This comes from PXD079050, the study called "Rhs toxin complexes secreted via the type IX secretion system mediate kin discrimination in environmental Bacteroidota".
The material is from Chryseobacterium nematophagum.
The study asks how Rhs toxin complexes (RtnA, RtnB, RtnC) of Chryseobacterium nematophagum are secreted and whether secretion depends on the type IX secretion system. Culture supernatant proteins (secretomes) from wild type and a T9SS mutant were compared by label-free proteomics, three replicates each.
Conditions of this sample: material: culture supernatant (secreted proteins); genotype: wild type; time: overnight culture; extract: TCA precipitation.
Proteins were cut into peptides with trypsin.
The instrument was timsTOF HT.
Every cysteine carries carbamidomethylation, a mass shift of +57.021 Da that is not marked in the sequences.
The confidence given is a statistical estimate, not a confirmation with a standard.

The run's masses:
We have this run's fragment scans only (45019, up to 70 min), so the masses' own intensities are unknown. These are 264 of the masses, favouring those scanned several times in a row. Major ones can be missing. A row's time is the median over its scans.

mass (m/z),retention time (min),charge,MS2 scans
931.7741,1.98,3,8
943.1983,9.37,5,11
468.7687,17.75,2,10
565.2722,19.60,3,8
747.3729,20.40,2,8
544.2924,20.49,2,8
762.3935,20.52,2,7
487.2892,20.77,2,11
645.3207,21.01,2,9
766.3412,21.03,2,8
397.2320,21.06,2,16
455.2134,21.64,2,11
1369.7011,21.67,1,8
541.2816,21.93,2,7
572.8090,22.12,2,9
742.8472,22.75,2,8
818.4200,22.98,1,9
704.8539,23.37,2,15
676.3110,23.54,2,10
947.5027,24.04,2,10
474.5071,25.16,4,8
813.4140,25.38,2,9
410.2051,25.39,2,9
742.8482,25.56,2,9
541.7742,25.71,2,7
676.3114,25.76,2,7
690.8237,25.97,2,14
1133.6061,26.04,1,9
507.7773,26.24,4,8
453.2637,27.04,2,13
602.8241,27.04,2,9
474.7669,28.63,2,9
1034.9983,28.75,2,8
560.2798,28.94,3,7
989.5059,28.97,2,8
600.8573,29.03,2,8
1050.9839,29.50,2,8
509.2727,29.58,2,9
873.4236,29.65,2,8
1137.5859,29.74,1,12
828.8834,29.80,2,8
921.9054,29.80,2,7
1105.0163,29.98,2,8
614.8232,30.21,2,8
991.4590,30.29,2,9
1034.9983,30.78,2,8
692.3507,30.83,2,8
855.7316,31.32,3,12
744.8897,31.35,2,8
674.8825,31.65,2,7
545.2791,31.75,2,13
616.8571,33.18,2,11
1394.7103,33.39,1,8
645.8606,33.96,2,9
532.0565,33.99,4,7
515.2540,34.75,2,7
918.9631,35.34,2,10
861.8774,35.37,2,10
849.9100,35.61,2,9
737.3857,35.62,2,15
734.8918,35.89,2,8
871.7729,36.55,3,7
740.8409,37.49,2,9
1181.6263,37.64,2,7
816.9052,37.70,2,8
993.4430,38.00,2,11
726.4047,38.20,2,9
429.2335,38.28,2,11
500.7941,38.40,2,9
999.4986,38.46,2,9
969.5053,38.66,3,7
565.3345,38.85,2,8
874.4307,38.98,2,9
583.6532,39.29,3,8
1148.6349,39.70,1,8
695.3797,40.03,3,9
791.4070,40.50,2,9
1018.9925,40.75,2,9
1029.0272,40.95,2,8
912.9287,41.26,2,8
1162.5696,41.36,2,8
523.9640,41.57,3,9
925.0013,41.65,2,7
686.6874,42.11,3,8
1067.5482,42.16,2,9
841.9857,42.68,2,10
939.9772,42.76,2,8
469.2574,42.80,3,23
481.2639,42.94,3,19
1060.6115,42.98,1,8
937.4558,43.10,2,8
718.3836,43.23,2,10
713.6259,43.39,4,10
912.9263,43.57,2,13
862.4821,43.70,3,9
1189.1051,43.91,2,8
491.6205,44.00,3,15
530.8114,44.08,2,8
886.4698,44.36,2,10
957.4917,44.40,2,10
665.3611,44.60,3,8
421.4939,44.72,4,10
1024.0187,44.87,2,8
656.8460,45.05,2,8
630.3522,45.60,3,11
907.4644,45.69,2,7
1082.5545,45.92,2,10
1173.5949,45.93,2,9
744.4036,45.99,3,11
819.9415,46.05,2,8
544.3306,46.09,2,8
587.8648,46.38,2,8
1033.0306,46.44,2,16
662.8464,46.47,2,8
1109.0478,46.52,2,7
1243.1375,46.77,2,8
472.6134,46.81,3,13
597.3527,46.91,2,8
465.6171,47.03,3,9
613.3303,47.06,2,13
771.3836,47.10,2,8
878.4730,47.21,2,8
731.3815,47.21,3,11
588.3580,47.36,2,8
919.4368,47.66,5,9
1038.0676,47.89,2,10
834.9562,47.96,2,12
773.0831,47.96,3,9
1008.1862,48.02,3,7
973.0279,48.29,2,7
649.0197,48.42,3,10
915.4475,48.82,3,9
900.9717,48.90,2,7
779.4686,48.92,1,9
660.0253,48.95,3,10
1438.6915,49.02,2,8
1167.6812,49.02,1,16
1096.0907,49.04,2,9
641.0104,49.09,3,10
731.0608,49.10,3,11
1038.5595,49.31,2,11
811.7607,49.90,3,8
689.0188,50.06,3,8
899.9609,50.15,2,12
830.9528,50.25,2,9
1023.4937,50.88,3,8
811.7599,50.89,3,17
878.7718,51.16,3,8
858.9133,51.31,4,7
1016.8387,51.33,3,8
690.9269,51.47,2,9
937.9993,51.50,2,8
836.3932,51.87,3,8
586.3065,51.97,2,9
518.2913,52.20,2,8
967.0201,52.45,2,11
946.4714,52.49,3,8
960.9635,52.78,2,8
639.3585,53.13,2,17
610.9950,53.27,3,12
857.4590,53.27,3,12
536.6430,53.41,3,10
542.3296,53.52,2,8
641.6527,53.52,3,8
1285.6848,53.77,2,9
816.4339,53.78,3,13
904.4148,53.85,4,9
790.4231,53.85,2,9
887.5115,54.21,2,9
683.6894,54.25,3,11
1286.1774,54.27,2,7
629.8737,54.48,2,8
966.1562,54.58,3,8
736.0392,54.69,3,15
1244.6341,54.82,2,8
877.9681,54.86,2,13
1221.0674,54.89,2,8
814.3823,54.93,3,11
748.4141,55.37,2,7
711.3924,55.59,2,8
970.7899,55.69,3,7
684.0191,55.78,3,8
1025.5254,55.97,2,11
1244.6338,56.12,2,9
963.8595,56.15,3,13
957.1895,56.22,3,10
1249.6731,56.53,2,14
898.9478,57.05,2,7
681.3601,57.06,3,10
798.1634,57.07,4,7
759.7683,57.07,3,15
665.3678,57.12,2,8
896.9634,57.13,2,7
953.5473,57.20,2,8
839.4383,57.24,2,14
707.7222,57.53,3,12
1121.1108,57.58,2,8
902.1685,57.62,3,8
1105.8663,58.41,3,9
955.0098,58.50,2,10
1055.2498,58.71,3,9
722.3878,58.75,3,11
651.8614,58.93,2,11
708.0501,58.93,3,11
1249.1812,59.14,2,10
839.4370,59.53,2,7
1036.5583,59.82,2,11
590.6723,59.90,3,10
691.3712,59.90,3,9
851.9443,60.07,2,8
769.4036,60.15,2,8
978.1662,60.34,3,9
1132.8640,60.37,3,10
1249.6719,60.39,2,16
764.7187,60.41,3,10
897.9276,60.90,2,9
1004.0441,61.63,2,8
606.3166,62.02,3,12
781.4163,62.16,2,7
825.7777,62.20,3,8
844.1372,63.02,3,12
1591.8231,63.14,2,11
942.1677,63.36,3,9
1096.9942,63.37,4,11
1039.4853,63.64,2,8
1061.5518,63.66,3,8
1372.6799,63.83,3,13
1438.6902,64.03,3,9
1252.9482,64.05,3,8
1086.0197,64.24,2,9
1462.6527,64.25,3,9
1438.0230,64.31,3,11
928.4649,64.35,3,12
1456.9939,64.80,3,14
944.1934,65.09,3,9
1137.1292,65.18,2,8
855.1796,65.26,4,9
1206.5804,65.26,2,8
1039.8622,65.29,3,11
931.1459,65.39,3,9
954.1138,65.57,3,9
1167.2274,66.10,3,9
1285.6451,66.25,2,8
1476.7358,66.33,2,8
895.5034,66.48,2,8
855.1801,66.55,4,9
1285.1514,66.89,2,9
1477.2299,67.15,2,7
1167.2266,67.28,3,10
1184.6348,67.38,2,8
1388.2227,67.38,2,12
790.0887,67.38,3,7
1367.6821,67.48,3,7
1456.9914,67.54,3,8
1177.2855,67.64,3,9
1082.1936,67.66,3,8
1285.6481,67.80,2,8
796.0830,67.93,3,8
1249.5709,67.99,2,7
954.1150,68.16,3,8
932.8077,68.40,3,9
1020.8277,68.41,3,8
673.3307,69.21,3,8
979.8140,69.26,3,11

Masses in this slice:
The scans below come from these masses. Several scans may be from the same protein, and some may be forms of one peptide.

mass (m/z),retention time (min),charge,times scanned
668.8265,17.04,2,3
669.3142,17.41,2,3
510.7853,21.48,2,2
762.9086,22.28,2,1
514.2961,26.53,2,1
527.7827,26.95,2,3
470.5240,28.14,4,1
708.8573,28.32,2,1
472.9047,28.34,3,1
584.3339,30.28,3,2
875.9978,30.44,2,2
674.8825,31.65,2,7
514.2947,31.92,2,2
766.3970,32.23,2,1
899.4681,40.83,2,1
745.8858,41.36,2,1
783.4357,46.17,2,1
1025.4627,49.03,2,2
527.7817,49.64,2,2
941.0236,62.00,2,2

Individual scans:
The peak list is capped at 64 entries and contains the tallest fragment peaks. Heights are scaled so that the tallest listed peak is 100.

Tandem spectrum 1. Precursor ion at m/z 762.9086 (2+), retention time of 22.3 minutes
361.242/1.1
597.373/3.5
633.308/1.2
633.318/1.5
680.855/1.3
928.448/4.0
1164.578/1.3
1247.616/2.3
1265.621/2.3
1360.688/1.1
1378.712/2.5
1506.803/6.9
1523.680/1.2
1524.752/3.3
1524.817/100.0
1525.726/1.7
Annotation: 361.242 = y3 | 597.373 = y5 | 928.448 = b9 | 1164.578 = b11 | 1265.621 = b12 | 633.318 = b12++ | 1378.712 = b13 | 1247.616 = b12-H2O | 1360.688 = b13-H2O | 680.855 = b13-H2O++ | 1524.817 = p
What it could be:
1) NSITRPGSDHVTLK	90%
Source protein: Serine endopeptidase (D1632_07805, A0A3M7LDB4)

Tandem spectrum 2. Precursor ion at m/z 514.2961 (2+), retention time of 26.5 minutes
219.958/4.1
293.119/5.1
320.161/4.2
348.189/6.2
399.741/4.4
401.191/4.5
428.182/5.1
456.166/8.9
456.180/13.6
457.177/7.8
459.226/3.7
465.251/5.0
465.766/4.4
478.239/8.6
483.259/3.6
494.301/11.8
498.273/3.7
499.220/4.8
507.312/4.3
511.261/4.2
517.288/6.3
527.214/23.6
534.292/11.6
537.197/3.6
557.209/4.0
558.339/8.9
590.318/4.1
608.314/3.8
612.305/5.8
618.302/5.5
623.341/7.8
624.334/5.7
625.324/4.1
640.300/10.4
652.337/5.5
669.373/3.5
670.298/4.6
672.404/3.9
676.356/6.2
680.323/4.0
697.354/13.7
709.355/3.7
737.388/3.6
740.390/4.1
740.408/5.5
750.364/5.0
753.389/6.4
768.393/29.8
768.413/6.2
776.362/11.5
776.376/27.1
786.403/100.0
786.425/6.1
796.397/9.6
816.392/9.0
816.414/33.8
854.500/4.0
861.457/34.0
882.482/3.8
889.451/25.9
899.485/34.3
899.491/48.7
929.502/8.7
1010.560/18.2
Annotation: 494.301 = y4 | 623.341 = y5 | 786.403 = y6 | 899.485 = y7 | 534.292 = b4 | 697.354 = b5 | 768.393 = b6 | 680.323 = b5-NH3 | 348.189 = int YAL | 456.180 = int YEY | 527.214 = int YEYA
What it could be:
1) KIYEYALK	99%
Source protein: Ketoacyl-ACP synthase III (D1632_08965, A0A3M7LAC9)

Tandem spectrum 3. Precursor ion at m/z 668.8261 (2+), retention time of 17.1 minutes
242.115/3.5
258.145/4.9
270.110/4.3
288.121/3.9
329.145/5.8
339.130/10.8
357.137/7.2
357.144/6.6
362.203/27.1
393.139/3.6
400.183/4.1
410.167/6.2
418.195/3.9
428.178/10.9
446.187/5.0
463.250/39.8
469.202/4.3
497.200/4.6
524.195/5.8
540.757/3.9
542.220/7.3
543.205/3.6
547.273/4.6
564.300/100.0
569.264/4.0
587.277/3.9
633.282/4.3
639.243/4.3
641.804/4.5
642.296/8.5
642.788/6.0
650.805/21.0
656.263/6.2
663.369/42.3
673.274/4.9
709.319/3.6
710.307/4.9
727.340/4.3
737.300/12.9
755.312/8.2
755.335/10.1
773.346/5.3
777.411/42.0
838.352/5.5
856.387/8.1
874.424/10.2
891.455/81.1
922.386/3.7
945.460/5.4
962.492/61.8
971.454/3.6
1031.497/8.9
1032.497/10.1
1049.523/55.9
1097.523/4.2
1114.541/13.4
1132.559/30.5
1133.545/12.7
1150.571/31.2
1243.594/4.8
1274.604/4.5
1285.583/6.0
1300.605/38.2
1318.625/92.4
Annotation: 362.203 = y3 | 463.250 = y4 | 564.300 = y5 | 663.369 = y6 | 777.411 = y7 | 891.455 = y8 | 962.492 = y9 | 1049.523 = y10 | 1150.571 = y11 | 288.121 = b3 | 446.187 = b5 | 773.346 = b8 | 258.145 = y2-NH3 | 547.273 = y5-NH3 | 874.424 = y8-NH3 | 945.460 = y9-NH3 | 1032.497 = y10-NH3 | 1132.559 = y11-H2O | 1133.545 = y11-NH3 | 270.110 = b3-H2O | 357.144 = b4-H2O | 428.178 = b5-H2O | 542.220 = b6-H2O | 543.205 = b6-NH3 | 656.263 = b7-H2O | 755.335 = b8-H2O | 856.387 = b9-H2O | 418.195 = a5
What it could be:
1) GETSANNVTTSQK	99%
Source protein: Porin family protein (D1632_11945, A0A3M7LAN6)

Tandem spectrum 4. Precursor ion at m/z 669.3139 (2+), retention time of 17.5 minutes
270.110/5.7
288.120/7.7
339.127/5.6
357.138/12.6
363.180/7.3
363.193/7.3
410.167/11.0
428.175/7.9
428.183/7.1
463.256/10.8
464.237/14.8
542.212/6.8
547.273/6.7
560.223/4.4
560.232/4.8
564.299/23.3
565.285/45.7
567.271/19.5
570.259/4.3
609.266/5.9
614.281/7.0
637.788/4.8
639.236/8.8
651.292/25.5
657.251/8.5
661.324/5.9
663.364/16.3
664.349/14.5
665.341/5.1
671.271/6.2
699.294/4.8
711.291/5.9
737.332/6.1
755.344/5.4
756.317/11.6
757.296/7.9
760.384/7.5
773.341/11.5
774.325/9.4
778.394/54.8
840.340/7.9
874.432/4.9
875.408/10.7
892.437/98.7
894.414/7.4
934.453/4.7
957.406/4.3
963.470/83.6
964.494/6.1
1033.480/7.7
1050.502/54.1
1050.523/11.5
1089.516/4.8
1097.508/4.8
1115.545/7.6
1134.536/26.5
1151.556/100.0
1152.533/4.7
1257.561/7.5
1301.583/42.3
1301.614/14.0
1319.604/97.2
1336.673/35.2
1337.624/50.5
Against scan 3, this peptide measures about 0.98 Da heavier. The peaks in common include that scan's b3 and b8. Shifted by that mass: scan 3's y4 to 464.237, y5 to 565.285, y6 to 664.349, y7 to 778.394, y8 to 892.437.
Annotation: 363.193 = y3 | 464.237 = y4 | 565.285 = y5 | 664.349 = y6 | 778.394 = y7 | 892.437 = y8 | 963.470 = y9 | 1050.502 = y10 | 1151.556 = y11 | 288.120 = b3 | 560.232 = b6 | 773.341 = b8 | 547.273 = y5-H2O | 760.384 = y7-H2O | 874.432 = y8-H2O | 875.408 = y8-NH3 | 1033.480 = y10-NH3 | 1134.536 = y11-NH3 | 567.271 = y11-H2O++ | 270.110 = b3-H2O | 357.138 = b4-H2O | 428.175 = b5-H2O | 542.212 = b6-H2O | 657.251 = b7-NH3 | 755.344 = b8-H2O | 756.317 = b8-NH3 | 1337.624 = p
What it could be:
1) GETSANNVTTSQ[Deamidated]K	95%
Source protein: Porin family protein (D1632_11945, A0A3M7LAN6)

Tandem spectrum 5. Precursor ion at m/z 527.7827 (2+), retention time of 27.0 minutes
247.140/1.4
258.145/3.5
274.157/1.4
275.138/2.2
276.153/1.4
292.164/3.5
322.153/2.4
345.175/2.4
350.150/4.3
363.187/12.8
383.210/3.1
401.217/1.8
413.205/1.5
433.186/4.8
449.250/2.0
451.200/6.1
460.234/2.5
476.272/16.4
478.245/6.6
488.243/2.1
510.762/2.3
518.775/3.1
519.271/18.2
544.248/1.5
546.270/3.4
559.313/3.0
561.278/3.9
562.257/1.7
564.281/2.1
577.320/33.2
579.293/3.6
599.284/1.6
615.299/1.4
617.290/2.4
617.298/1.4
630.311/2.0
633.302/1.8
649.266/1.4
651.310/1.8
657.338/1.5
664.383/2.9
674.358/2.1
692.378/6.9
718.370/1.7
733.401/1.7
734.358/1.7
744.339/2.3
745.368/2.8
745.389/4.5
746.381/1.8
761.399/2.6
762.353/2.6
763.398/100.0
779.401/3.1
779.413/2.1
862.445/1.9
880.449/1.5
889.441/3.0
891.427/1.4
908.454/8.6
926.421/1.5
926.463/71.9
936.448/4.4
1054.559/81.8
Annotation: 276.153 = y2 | 363.187 = y3 | 476.272 = y4 | 577.320 = y5 | 763.398 = y6 | 926.463 = y7 | 292.164 = b2 | 478.245 = b3 | 579.293 = b4 | 692.378 = b5 | 779.413 = b6 | 908.454 = b7 | 258.145 = y2-H2O | 345.175 = y3-H2O | 559.313 = y5-H2O | 745.389 = y6-H2O | 274.157 = b2-H2O | 275.138 = b2-NH3 | 460.234 = b3-H2O | 561.278 = b4-H2O | 761.399 = b6-H2O | 891.427 = b7-NH3 | 664.383 = a5 | 518.775 = p-H2O++ | 519.271 = p-NH3++ | 1054.559 = p | 322.153 = int YW-CO | 350.150 = int YW | 383.210 = int WTL-H2O | 401.217 = int WTL | 433.186 = int YWT-H2O | 451.200 = int YWT | 564.281 = int YWTL
What it could be:
1) KYWTLSEK	99%
Source protein: Porin family protein (D1632_11945, A0A3M7LAN6)

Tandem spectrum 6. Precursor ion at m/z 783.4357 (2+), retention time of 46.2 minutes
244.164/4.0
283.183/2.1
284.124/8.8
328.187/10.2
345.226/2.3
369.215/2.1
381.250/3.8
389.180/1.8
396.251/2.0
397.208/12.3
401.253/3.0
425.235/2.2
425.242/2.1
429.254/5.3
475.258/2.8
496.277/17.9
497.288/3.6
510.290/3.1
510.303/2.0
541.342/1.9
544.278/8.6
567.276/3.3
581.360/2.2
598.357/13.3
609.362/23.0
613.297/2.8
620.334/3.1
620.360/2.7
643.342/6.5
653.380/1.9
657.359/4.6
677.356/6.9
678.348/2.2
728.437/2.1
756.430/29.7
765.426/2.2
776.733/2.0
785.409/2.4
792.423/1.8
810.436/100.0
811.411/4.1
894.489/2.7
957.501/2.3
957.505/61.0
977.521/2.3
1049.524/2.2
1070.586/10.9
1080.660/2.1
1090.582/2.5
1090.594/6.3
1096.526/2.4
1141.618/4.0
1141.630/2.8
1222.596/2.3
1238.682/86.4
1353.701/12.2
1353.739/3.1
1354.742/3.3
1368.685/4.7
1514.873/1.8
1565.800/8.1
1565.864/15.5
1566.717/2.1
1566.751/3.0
Annotation: 244.164 = y2 | 541.342 = y5 | 598.357 = y6 | 810.436 = y8 | 957.505 = y9 | 1070.586 = y10 | 1141.630 = y11 | 1238.682 = y12 | 1353.701 = y13 | 677.356 = y13++ | 328.187 = b3 | 425.242 = b4 | 496.277 = b5 | 609.362 = b6 | 756.430 = b7 | 792.423 = y8-H2O | 397.208 = y8-NH3++ | 728.437 = a7 | 1565.864 = p | 284.124 = int DPA | 429.254 = int PALF | 567.276 = int PDGPVT
What it could be:
1) VIDPALFPDGPVTPK	99%
Source protein: Protein glutaminase domain-containing protein (D1632_06030, A0A3M7LAZ4)

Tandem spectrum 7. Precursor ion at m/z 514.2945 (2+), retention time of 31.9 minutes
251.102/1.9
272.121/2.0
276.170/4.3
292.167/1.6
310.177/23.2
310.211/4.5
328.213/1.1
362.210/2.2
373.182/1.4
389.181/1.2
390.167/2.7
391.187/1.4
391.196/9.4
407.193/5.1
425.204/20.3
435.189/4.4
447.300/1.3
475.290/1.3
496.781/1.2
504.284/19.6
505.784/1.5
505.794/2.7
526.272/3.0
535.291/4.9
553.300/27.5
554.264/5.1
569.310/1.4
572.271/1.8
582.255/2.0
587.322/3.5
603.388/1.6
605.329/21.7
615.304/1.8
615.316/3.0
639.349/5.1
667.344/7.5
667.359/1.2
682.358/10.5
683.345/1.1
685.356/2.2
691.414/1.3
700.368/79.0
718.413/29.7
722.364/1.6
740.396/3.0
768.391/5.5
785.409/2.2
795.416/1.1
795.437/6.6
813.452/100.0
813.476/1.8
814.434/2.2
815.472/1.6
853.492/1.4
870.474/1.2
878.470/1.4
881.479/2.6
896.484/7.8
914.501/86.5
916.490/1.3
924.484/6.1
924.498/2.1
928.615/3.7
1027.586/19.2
Annotation: 310.177 = y2 | 425.204 = y3 | 276.170 = b2 | 603.388 = b5 | 718.413 = b6 | 881.479 = b7 | 292.167 = y2-H2O | 407.193 = y3-H2O | 505.784 = p-NH3++ | 1027.586 = p
What it could be:
1) KFLLTDYK	90%
Source protein: Uncharacterized protein (D1632_15610, A0A3M7L888)

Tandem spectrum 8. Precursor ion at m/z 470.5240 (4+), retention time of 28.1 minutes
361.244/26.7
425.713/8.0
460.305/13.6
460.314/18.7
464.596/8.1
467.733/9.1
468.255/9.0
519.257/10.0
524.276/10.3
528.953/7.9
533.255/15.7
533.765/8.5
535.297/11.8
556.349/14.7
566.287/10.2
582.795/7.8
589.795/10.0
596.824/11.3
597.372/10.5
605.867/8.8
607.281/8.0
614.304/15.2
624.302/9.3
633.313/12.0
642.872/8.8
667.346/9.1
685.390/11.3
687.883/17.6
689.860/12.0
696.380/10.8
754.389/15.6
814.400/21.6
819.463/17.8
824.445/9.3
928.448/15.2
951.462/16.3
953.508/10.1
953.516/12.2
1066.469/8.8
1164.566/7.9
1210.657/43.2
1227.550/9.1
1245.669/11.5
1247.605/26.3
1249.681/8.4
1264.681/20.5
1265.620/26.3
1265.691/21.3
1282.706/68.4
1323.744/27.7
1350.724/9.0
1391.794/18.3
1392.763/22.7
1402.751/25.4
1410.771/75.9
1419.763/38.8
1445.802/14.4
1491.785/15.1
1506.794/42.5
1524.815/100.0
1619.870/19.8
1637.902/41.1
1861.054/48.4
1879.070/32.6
Relative to scan 1, the neutral mass is about 354.26 Da heavier. The peaks in common include that scan's y3 and y5. Shifted by that mass: scan 1's b9 to 1282.706 (b12 here), b12 to 1619.870 (b15 here).
Annotation: 361.244 = y3 | 460.314 = y4 | 597.372 = y5 | 953.508 = y9 | 1210.657 = y11 | 1323.744 = y12 | 1410.771 = y13 | 1524.815 = y14 | 1637.902 = y15 | 819.463 = y15++ | 556.349 = b5 | 1282.706 = b12 | 1419.763 = b13 | 1619.870 = b15 | 468.255 = y9-H2O++ | 596.824 = y11-H2O++ | 1392.763 = y13-H2O | 1506.794 = y14-H2O | 754.389 = y14-NH3++ | 1265.691 = b12-NH3 | 1402.751 = b13-NH3 | 1879.070 = p
What it could be:
1) KLLNSITRPGSDHVTLK	99%
Source protein: Serine endopeptidase (D1632_07805, A0A3M7LDB4)

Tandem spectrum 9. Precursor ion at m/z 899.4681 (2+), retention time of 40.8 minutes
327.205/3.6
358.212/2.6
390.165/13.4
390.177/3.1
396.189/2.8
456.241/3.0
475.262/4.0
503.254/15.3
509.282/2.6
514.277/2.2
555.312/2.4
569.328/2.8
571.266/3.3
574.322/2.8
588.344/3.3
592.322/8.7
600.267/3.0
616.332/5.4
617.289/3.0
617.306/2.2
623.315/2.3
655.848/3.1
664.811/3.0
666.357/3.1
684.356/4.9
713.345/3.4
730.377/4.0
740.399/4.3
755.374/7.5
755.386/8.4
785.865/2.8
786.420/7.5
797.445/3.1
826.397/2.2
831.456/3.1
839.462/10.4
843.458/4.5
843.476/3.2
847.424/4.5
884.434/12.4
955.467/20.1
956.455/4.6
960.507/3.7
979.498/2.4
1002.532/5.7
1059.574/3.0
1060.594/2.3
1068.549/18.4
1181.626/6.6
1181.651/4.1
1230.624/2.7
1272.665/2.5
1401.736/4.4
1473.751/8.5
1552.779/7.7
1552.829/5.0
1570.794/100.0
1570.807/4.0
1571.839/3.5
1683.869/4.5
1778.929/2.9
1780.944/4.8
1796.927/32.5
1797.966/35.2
Annotation: 358.212 = y3 | 592.322 = y5 | 755.386 = y6 | 884.434 = y7 | 955.467 = y8 | 1068.549 = y9 | 1181.626 = y10 | 655.848 = y11++ | 1473.751 = y12 | 1570.794 = y13 | 1683.869 = y14 | 617.289 = b5 | 730.377 = b6 | 843.458 = b7 | 826.397 = b14++ | 1552.779 = y13-H2O | 600.267 = b5-NH3 | 713.345 = b6-NH3 | 390.165 = int PYE | 503.254 = int IPYE | 616.332 = int PYEII
What it could be:
1) NIPYEIIAEYPHNPK	99%
Source protein: Glutamine cyclotransferase (D1632_13045, A0A3M7L977)

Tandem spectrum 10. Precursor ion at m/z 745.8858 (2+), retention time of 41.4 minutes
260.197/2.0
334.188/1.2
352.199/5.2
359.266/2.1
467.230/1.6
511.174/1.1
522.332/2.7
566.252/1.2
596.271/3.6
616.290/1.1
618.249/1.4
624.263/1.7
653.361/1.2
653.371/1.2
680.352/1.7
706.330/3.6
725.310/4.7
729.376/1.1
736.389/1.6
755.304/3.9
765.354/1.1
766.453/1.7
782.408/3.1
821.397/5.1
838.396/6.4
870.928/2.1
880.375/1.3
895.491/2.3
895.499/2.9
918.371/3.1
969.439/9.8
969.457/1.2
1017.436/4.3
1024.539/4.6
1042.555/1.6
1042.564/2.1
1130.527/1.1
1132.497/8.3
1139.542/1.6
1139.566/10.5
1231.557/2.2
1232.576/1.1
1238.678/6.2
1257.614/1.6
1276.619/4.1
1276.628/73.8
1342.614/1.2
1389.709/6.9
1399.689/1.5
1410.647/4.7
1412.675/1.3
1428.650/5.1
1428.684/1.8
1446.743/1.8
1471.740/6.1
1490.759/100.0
Annotation: 260.197 = y2 | 359.266 = y3 | 522.332 = y4 | 653.371 = y5 | 766.453 = y6 | 895.499 = y7 | 1024.539 = y8 | 1139.566 = y9 | 1276.628 = y10 | 1389.709 = y11 | 352.199 = b3 | 467.230 = b4 | 596.271 = b5 | 725.310 = b6 | 838.396 = b7 | 969.439 = b8 | 1132.497 = b9 | 1231.557 = b10 | 616.290 = b10++ | 334.188 = b3-H2O | 1490.759 = p
What it could be:
1) TLHDEELMYVLK	99%
Source protein: Dipeptidase PepE (pepE, A0A3M7L6M5)
Likely also present: VIHGGQHHESTTGSVNVPVFLTSTFAQK/4 at m/z 745.39, with 729.376 = b7 | 782.408 = y7 | 895.491 = y8 | 1042.555 = y9 | 1238.678 = y11

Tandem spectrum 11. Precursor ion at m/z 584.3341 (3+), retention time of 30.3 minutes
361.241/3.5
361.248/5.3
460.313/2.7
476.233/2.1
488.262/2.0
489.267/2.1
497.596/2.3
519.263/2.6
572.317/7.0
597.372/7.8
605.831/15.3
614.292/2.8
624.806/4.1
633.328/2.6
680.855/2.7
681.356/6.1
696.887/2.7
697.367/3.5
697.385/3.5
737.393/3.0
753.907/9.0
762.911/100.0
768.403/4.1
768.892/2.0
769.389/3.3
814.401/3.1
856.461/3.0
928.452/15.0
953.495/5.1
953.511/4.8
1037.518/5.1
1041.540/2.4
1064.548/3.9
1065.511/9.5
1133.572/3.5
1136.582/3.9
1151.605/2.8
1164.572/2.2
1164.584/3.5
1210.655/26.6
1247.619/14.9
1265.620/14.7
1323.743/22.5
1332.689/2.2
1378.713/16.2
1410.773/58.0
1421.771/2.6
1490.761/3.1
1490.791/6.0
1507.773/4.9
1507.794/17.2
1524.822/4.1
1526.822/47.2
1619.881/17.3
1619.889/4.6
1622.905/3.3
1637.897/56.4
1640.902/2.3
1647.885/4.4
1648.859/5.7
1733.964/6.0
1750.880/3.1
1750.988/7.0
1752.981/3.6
Relative to scan 8, the neutral mass is about 128.09 Da lighter. Recurring here: that scan's y4, y5, y9, y11, y12, y13, y14 and y15.
Annotation: 361.241 = y3 | 460.313 = y4 | 597.372 = y5 | 856.461 = y8 | 953.511 = y9 | 1210.655 = y11 | 605.831 = y11++ | 1323.743 = y12 | 1410.773 = y13 | 1524.822 = y14 | 762.911 = y14++ | 1637.897 = y15 | 696.887 = y13-H2O++ | 1507.794 = y14-NH3 | 753.907 = y14-H2O++ | 1619.889 = y15-H2O | 737.393 = b14-H2O++ | 1750.988 = p | 697.385 = y13-H2O++ isotope
What it could be:
1) LLNSITRPGSDHVTLK	99%
Source protein: Serine endopeptidase (D1632_07805, A0A3M7LDB4)

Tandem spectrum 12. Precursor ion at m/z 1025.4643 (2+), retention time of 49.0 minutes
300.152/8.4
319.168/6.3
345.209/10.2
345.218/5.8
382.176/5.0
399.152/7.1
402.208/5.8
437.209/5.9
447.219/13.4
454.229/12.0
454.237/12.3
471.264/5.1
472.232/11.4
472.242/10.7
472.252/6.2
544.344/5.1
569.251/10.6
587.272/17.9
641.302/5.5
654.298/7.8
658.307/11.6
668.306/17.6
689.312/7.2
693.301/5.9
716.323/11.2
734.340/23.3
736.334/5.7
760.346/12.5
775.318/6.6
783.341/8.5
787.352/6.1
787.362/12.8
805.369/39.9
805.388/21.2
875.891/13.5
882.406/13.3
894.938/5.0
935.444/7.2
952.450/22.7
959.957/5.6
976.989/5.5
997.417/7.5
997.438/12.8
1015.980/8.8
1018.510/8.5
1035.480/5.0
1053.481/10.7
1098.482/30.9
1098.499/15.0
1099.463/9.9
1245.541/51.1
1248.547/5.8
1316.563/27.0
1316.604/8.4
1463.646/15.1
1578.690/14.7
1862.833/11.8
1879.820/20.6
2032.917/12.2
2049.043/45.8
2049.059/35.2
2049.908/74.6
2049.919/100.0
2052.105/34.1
Annotation: 345.209 = y3 | 668.306 = y5 | 783.341 = y6 | 882.406 = y7 | 997.438 = y8 | 1098.482 = y9 | 1245.541 = y10 | 1316.563 = y11 | 1463.646 = y12 | 1578.690 = y13 | 875.891 = y15++ | 1879.820 = y16 | 300.152 = b3 | 472.242 = b5 | 587.272 = b6 | 734.340 = b7 | 805.369 = b8 | 952.450 = b9 | 1053.481 = b10 | 454.229 = b5-H2O | 569.251 = b6-H2O | 716.323 = b7-H2O | 787.362 = b8-H2O | 1035.480 = b10-H2O | 2049.919 = p
What it could be:
1) GIETADFAFTDVDCYTPK	99%
Source protein: Protein glutaminase domain-containing protein (D1632_06030, A0A3M7LAZ4)

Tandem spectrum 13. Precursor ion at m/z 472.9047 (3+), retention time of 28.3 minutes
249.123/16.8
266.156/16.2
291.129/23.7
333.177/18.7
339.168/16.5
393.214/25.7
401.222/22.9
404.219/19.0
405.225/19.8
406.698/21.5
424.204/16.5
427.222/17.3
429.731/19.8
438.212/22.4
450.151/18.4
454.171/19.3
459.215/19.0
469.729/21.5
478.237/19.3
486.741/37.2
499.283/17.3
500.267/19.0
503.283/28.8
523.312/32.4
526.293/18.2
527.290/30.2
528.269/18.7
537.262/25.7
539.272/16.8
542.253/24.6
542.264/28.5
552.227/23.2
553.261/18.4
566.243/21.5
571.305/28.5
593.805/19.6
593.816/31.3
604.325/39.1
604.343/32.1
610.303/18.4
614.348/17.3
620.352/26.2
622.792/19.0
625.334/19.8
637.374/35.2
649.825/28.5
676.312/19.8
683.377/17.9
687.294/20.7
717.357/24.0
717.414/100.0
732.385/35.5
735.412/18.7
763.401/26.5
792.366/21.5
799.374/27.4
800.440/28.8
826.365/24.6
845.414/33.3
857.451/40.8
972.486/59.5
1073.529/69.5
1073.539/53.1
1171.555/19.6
Annotation: 637.374 = y5 | 800.440 = y6 | 857.451 = y7 | 972.486 = y8 | 486.741 = y8++ | 1073.529 = y9 | 537.262 = y9++ | 593.805 = y10++ | 620.352 = y5-NH3 | 478.237 = y8-NH3++ | 528.269 = y9-H2O++ | 649.825 = y11-NH3++ | 427.222 = b4-H2O | 542.253 = b5-H2O
What it could be:
1) TELTDGYNKFTK	99%
Source protein: Porin family protein (D1632_11945, A0A3M7LAN6)

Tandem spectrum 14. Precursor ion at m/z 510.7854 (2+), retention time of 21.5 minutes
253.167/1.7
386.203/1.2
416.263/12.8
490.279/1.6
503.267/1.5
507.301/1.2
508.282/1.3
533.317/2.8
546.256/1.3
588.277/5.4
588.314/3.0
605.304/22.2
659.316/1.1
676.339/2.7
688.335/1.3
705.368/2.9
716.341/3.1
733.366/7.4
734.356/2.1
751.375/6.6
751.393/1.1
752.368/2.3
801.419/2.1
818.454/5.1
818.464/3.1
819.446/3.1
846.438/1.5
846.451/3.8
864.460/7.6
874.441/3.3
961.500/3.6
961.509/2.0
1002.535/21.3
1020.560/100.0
Annotation: 416.263 = y4 | 588.314 = y6 | 751.375 = y7 | 864.460 = y8 | 490.279 = b4 | 605.304 = b5 | 676.339 = b6 | 733.366 = b7 | 846.451 = b8 | 734.356 = y7-NH3 | 253.167 = b2-NH3 | 588.277 = b5-NH3 | 659.316 = b6-NH3 | 716.341 = b7-NH3 | 705.368 = a7 | 818.454 = a8 | 1020.560 = p
What it could be:
1) RIYGDAGIR	99%
Source protein: Phosphoribosylamine--glycine ligase (purD, A0A3M7LCL0)

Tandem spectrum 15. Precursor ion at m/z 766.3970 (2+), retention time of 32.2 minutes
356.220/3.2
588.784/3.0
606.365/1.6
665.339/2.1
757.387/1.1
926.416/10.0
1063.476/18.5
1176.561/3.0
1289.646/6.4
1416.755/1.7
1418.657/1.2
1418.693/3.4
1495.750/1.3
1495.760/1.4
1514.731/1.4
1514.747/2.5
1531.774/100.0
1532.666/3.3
Annotation: 665.339 = y6 | 926.416 = y8 | 1063.476 = y9 | 1176.561 = y10 | 588.784 = y10++ | 1289.646 = y11 | 1418.693 = y12 | 356.220 = b3 | 606.365 = b5 | 757.387 = p-H2O++ | 1531.774 = p
What it could be:
1) IEIIHCTGNFTAR	99%
Source protein: Protein glutaminase domain-containing protein (D1632_06030, A0A3M7LAZ4)

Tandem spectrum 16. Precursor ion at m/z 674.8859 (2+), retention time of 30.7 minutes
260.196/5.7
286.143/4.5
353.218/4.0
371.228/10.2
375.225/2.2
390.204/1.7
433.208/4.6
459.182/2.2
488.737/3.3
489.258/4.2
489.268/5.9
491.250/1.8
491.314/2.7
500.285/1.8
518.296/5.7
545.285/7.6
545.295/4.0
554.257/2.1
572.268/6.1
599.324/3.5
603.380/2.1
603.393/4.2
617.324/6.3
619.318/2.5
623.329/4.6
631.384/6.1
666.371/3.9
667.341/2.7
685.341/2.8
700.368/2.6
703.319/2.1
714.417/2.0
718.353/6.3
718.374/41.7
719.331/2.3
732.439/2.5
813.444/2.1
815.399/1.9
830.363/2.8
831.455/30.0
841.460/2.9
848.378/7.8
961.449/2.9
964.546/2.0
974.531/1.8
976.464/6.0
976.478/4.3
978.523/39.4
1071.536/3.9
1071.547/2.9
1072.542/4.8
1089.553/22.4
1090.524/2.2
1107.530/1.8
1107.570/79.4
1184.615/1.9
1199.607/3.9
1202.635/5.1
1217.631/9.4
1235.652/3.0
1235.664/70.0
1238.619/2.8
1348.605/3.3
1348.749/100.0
Annotation: 260.196 = y2 | 375.225 = y3 | 489.268 = y4 | 617.324 = y5 | 718.374 = y6 | 831.455 = y7 | 978.523 = y8 | 1107.570 = y9 | 1235.664 = y10 | 371.228 = b3 | 518.296 = b4 | 631.384 = b5 | 732.439 = b6 | 974.531 = b8 | 1089.553 = b9 | 545.285 = b9++ | 1202.635 = b10 | 599.324 = y5-H2O | 700.368 = y6-H2O | 813.444 = y7-H2O | 1090.524 = y9-NH3 | 1217.631 = y10-H2O | 353.218 = b3-H2O | 500.285 = b4-H2O | 714.417 = b6-H2O | 1071.547 = b9-H2O | 1072.542 = b9-NH3 | 1184.615 = b10-H2O | 666.371 = p-NH3++ | 1348.749 = p | 390.204 = int EFL | 459.182 = int TQND | 491.250 = int EFLT
What it could be:
1) IKEFLTQNDIK	90%
Source protein: Dipeptidase PepE (pepE, A0A3M7L6M5)

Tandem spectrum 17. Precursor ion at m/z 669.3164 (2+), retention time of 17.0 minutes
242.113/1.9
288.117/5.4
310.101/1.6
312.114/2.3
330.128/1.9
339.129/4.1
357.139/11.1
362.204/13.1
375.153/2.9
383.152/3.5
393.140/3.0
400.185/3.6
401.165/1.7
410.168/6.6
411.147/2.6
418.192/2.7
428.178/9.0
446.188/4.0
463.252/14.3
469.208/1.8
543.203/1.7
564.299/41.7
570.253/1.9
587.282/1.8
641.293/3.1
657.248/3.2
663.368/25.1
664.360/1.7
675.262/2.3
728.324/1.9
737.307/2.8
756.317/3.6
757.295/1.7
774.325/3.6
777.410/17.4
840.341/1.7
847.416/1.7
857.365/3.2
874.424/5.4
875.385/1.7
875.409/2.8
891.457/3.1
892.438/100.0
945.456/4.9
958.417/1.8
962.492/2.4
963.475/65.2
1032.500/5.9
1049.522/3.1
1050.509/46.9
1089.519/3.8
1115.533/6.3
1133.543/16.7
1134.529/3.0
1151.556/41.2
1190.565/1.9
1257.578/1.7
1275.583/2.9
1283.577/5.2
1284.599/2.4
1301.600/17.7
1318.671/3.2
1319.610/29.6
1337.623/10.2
Same precursor as scan 4 and at about the same time. A modification may sit on another residue here, which would move the fragments between the two sites. Recurring here: that scan's b3, y8, y9, y10 and y11.
Annotation: 362.204 = y3 | 463.252 = y4 | 564.299 = y5 | 663.368 = y6 | 777.410 = y7 | 892.438 = y8 | 963.475 = y9 | 1050.509 = y10 | 1151.556 = y11 | 288.117 = b3 | 375.153 = b4 | 446.188 = b5 | 675.262 = b7 | 774.325 = b8 | 874.424 = y8-H2O | 875.409 = y8-NH3 | 1032.500 = y10-H2O | 1133.543 = y11-H2O | 1134.529 = y11-NH3 | 357.139 = b4-H2O | 428.178 = b5-H2O | 543.203 = b6-H2O | 657.248 = b7-H2O | 756.317 = b8-H2O | 757.295 = b8-NH3 | 857.365 = b9-H2O | 958.417 = b10-H2O | 418.192 = a5 | 1337.623 = p | 400.185 = int AN[Deamidated]NV
What it could be:
1) GETSAN[Deamidated]NVTTSQK	98%
Source protein: Porin family protein (D1632_11945, A0A3M7LAN6)

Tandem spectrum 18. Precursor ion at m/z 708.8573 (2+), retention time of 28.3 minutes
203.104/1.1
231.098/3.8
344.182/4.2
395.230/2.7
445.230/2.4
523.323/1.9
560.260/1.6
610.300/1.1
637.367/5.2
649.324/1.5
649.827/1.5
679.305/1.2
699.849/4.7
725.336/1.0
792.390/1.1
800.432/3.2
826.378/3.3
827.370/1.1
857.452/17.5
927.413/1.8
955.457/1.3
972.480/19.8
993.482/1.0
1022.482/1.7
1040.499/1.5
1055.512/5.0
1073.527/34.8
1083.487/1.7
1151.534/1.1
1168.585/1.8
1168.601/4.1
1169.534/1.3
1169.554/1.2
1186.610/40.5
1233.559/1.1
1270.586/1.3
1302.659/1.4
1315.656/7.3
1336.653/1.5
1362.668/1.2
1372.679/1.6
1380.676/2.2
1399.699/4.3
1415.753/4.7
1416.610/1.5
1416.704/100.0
The same neutral mass as scan 13, at another charge and at about the same time. Recurring here: scan 13's y5, y6, y7, y8 and y9.
Annotation: 395.230 = y3 | 523.323 = y4 | 637.367 = y5 | 800.432 = y6 | 857.452 = y7 | 972.480 = y8 | 1073.527 = y9 | 1186.610 = y10 | 1315.656 = y11 | 231.098 = b2 | 344.182 = b3 | 445.230 = b4 | 560.260 = b5 | 1022.482 = b9 | 1169.554 = b10 | 1270.586 = b11 | 955.457 = y8-NH3 | 1055.512 = y9-H2O | 1168.601 = y10-H2O | 649.324 = y11-H2O++ | 1151.534 = b10-H2O | 203.104 = a2 | 699.849 = p-H2O++ | 1416.704 = p | 649.827 = y11-H2O++ isotope
What it could be:
1) TELTDGYNKFTK	99%
Source protein: Porin family protein (D1632_11945, A0A3M7LAN6)

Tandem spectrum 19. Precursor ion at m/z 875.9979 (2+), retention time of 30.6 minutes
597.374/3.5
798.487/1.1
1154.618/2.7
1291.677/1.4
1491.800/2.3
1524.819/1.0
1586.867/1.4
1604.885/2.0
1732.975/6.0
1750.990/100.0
Relative to scan 8, the neutral mass is about 128.09 Da lighter. Shared peaks include that scan's y5 and y14. Moved by the same mass: that scan's b12 to 1154.618 (b11 here), b13 to 1291.677 (b12 here), b15 to 1491.800 (b14 here).
Annotation: 597.374 = y5 | 1524.819 = y14 | 798.487 = b7 | 1154.618 = b11 | 1291.677 = b12 | 1491.800 = b14 | 1604.885 = b15 | 1586.867 = b15-H2O | 1750.990 = p
What it could be:
1) LLNSITRPGSDHVTLK	90%
Source protein: Serine endopeptidase (D1632_07805, A0A3M7LDB4)

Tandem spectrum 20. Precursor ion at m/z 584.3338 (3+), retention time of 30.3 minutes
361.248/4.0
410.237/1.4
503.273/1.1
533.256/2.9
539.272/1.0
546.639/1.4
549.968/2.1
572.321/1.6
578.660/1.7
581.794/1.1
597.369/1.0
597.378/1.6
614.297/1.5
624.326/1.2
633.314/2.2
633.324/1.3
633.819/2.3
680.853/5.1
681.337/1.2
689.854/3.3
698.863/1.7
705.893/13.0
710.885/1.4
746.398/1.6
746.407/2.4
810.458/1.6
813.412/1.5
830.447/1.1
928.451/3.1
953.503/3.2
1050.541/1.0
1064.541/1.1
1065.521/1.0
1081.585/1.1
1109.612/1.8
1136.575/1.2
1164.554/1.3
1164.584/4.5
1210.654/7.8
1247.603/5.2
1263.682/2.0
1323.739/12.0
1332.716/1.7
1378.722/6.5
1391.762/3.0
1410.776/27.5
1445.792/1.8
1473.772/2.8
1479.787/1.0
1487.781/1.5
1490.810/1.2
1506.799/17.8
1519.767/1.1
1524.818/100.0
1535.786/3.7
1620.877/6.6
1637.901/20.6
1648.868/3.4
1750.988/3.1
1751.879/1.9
Same precursor as scan 11 and at about the same time. Shared peaks include scan 11's y3, y5, y9, y11, y12, y13, y14 and y15.
Annotation: 361.248 = y3 | 597.369 = y5 | 953.503 = y9 | 1109.612 = y10 | 1210.654 = y11 | 1323.739 = y12 | 1410.776 = y13 | 705.893 = y13++ | 1524.818 = y14 | 1637.901 = y15 | 546.639 = y15+++ | 746.398 = b14++ | 1506.799 = y14-H2O | 1620.877 = y15-NH3 | 810.458 = y15-H2O++ | 410.237 = b4-H2O | 1473.772 = b14-H2O | 578.660 = p-NH3+++ | 1750.988 = p
What it could be:
1) LLNSITRPGSDHVTLK	99%
Source protein: Serine endopeptidase (D1632_07805, A0A3M7LDB4)

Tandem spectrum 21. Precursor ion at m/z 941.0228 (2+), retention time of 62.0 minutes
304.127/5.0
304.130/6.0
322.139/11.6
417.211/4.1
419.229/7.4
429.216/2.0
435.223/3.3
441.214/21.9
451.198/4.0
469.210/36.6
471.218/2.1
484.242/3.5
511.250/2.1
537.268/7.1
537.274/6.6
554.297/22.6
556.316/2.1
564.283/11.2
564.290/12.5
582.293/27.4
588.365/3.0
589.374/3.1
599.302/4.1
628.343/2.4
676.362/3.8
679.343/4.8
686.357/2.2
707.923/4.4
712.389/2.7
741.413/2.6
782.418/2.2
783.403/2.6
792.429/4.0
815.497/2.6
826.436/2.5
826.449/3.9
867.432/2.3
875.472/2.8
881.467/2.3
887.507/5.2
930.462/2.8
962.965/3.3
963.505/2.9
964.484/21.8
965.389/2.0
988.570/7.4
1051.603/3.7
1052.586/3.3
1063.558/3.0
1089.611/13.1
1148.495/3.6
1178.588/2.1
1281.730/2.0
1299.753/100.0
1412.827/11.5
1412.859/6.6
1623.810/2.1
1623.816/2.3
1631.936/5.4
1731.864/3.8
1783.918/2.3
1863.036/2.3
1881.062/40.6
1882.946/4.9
Annotation: 588.365 = y5 | 887.507 = y8 | 988.570 = y9 | 1089.611 = y10 | 1299.753 = y12 | 1412.827 = y13 | 322.139 = b3 | 469.210 = b4 | 582.293 = b5 | 679.343 = b6 | 792.429 = b7 | 1281.730 = y12-H2O | 304.130 = b3-H2O | 451.198 = b4-H2O | 564.283 = b5-H2O | 875.472 = b8-H2O | 441.214 = a4 | 554.297 = a5 | 419.229 = int SAFI | 599.302 = int PLTTAD
What it could be:
1) YSAFIPLTTADINLLTK	99%
Source protein: Uncharacterized protein (D1632_15610, A0A3M7L888)

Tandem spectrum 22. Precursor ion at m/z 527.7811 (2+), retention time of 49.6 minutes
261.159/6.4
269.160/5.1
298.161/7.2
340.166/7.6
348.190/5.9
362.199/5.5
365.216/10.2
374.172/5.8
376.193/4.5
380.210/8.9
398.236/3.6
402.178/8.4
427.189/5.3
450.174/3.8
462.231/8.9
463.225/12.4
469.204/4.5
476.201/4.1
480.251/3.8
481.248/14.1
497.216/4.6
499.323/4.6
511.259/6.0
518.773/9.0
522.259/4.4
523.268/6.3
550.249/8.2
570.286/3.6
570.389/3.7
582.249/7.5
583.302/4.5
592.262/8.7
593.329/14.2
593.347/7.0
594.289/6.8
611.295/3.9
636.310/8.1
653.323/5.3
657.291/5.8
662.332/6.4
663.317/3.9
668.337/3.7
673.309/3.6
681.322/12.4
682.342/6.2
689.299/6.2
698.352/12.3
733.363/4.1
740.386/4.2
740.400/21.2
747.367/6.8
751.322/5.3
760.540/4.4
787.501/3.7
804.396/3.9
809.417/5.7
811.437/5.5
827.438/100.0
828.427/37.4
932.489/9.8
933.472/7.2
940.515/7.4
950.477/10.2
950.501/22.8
Annotation: 365.216 = y3 | 480.251 = y4 | 593.329 = y5 | 740.400 = y6 | 827.438 = y7 | 940.515 = y8 | 462.231 = b4 | 348.190 = y3-NH3 | 463.225 = y4-NH3 | 809.417 = y7-H2O | 673.309 = b6-NH3 | 518.773 = p-H2O++
What it could be:
1) NISFLDFAK	99%
Source protein: Tyrosine--tRNA ligase (tyrS, A0A3M7L9R5)

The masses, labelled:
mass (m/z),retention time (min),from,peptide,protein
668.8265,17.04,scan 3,GETSANNVTTSQK,Porin family protein (A0A3M7LAN6)
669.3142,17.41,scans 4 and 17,GETSAN[Deamidated]NVTTSQK,Porin family protein (A0A3M7LAN6)
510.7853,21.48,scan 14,RIYGDAGIR,purD
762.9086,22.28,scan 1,NSITRPGSDHVTLK,Serine endopeptidase (A0A3M7LDB4)
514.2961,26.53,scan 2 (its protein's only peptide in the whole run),KIYEYALK,Ketoacyl-ACP synthase III (A0A3M7LAC9) (rests on one peptide)
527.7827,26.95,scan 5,KYWTLSEK,Porin family protein (A0A3M7LAN6)
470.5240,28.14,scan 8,KLLNSITRPGSDHVTLK,Serine endopeptidase (A0A3M7LDB4)
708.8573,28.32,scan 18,TELTDGYNKFTK,Porin family protein (A0A3M7LAN6)
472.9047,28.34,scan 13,TELTDGYNKFTK,Porin family protein (A0A3M7LAN6)
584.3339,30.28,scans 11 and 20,LLNSITRPGSDHVTLK,Serine endopeptidase (A0A3M7LDB4)
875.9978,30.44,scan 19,LLNSITRPGSDHVTLK,Serine endopeptidase (A0A3M7LDB4)
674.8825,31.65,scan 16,IKEFLTQNDIK,pepE
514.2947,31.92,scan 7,KFLLTDYK,Uncharacterized protein (A0A3M7L888)
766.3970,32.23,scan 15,IEIIHCTGNFTAR,Protein glutaminase domain-containing protein (A0A3M7LAZ4)
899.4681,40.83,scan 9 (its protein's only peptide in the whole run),NIPYEIIAEYPHNPK,Glutamine cyclotransferase (A0A3M7L977) (rests on one peptide)
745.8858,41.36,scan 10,TLHDEELMYVLK,pepE
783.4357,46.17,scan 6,VIDPALFPDGPVTPK,Protein glutaminase domain-containing protein (A0A3M7LAZ4)
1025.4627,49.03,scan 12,GIETADFAFTDVDCYTPK,Protein glutaminase domain-containing protein (A0A3M7LAZ4)
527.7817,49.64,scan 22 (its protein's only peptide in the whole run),NISFLDFAK,tyrS (rests on one peptide)
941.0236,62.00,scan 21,YSAFIPLTTADINLLTK,Uncharacterized protein (A0A3M7L888)

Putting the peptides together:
- Scans 1, 8, 11, 19 and 20: 3 peptides of Serine endopeptidase (D1632_07805, A0A3M7LDB4). These scans cover residues 45-61 of its 73 residues.
- Scans 3, 4, 5, 13, 17 and 18: 3 peptides of Porin family protein (D1632_11945, A0A3M7LAN6). These scans cover residues 77-88, 99-106 and 124-136 of its 202 residues.
- Scans 6, 12 and 15: 3 peptides of Protein glutaminase domain-containing protein (D1632_06030, A0A3M7LAZ4). These scans cover residues 132-146, 155-172 and 219-231 of its 231 residues.
- Scans 7 and 21: 2 peptides of Uncharacterized protein (D1632_15610, A0A3M7L888). These scans cover residues 90-97 and 223-239 of its 273 residues.
- Scans 10 and 16: 2 peptides of Dipeptidase PepE (pepE, A0A3M7L6M5). These scans cover residues 97-108 and 177-187 of its 230 residues.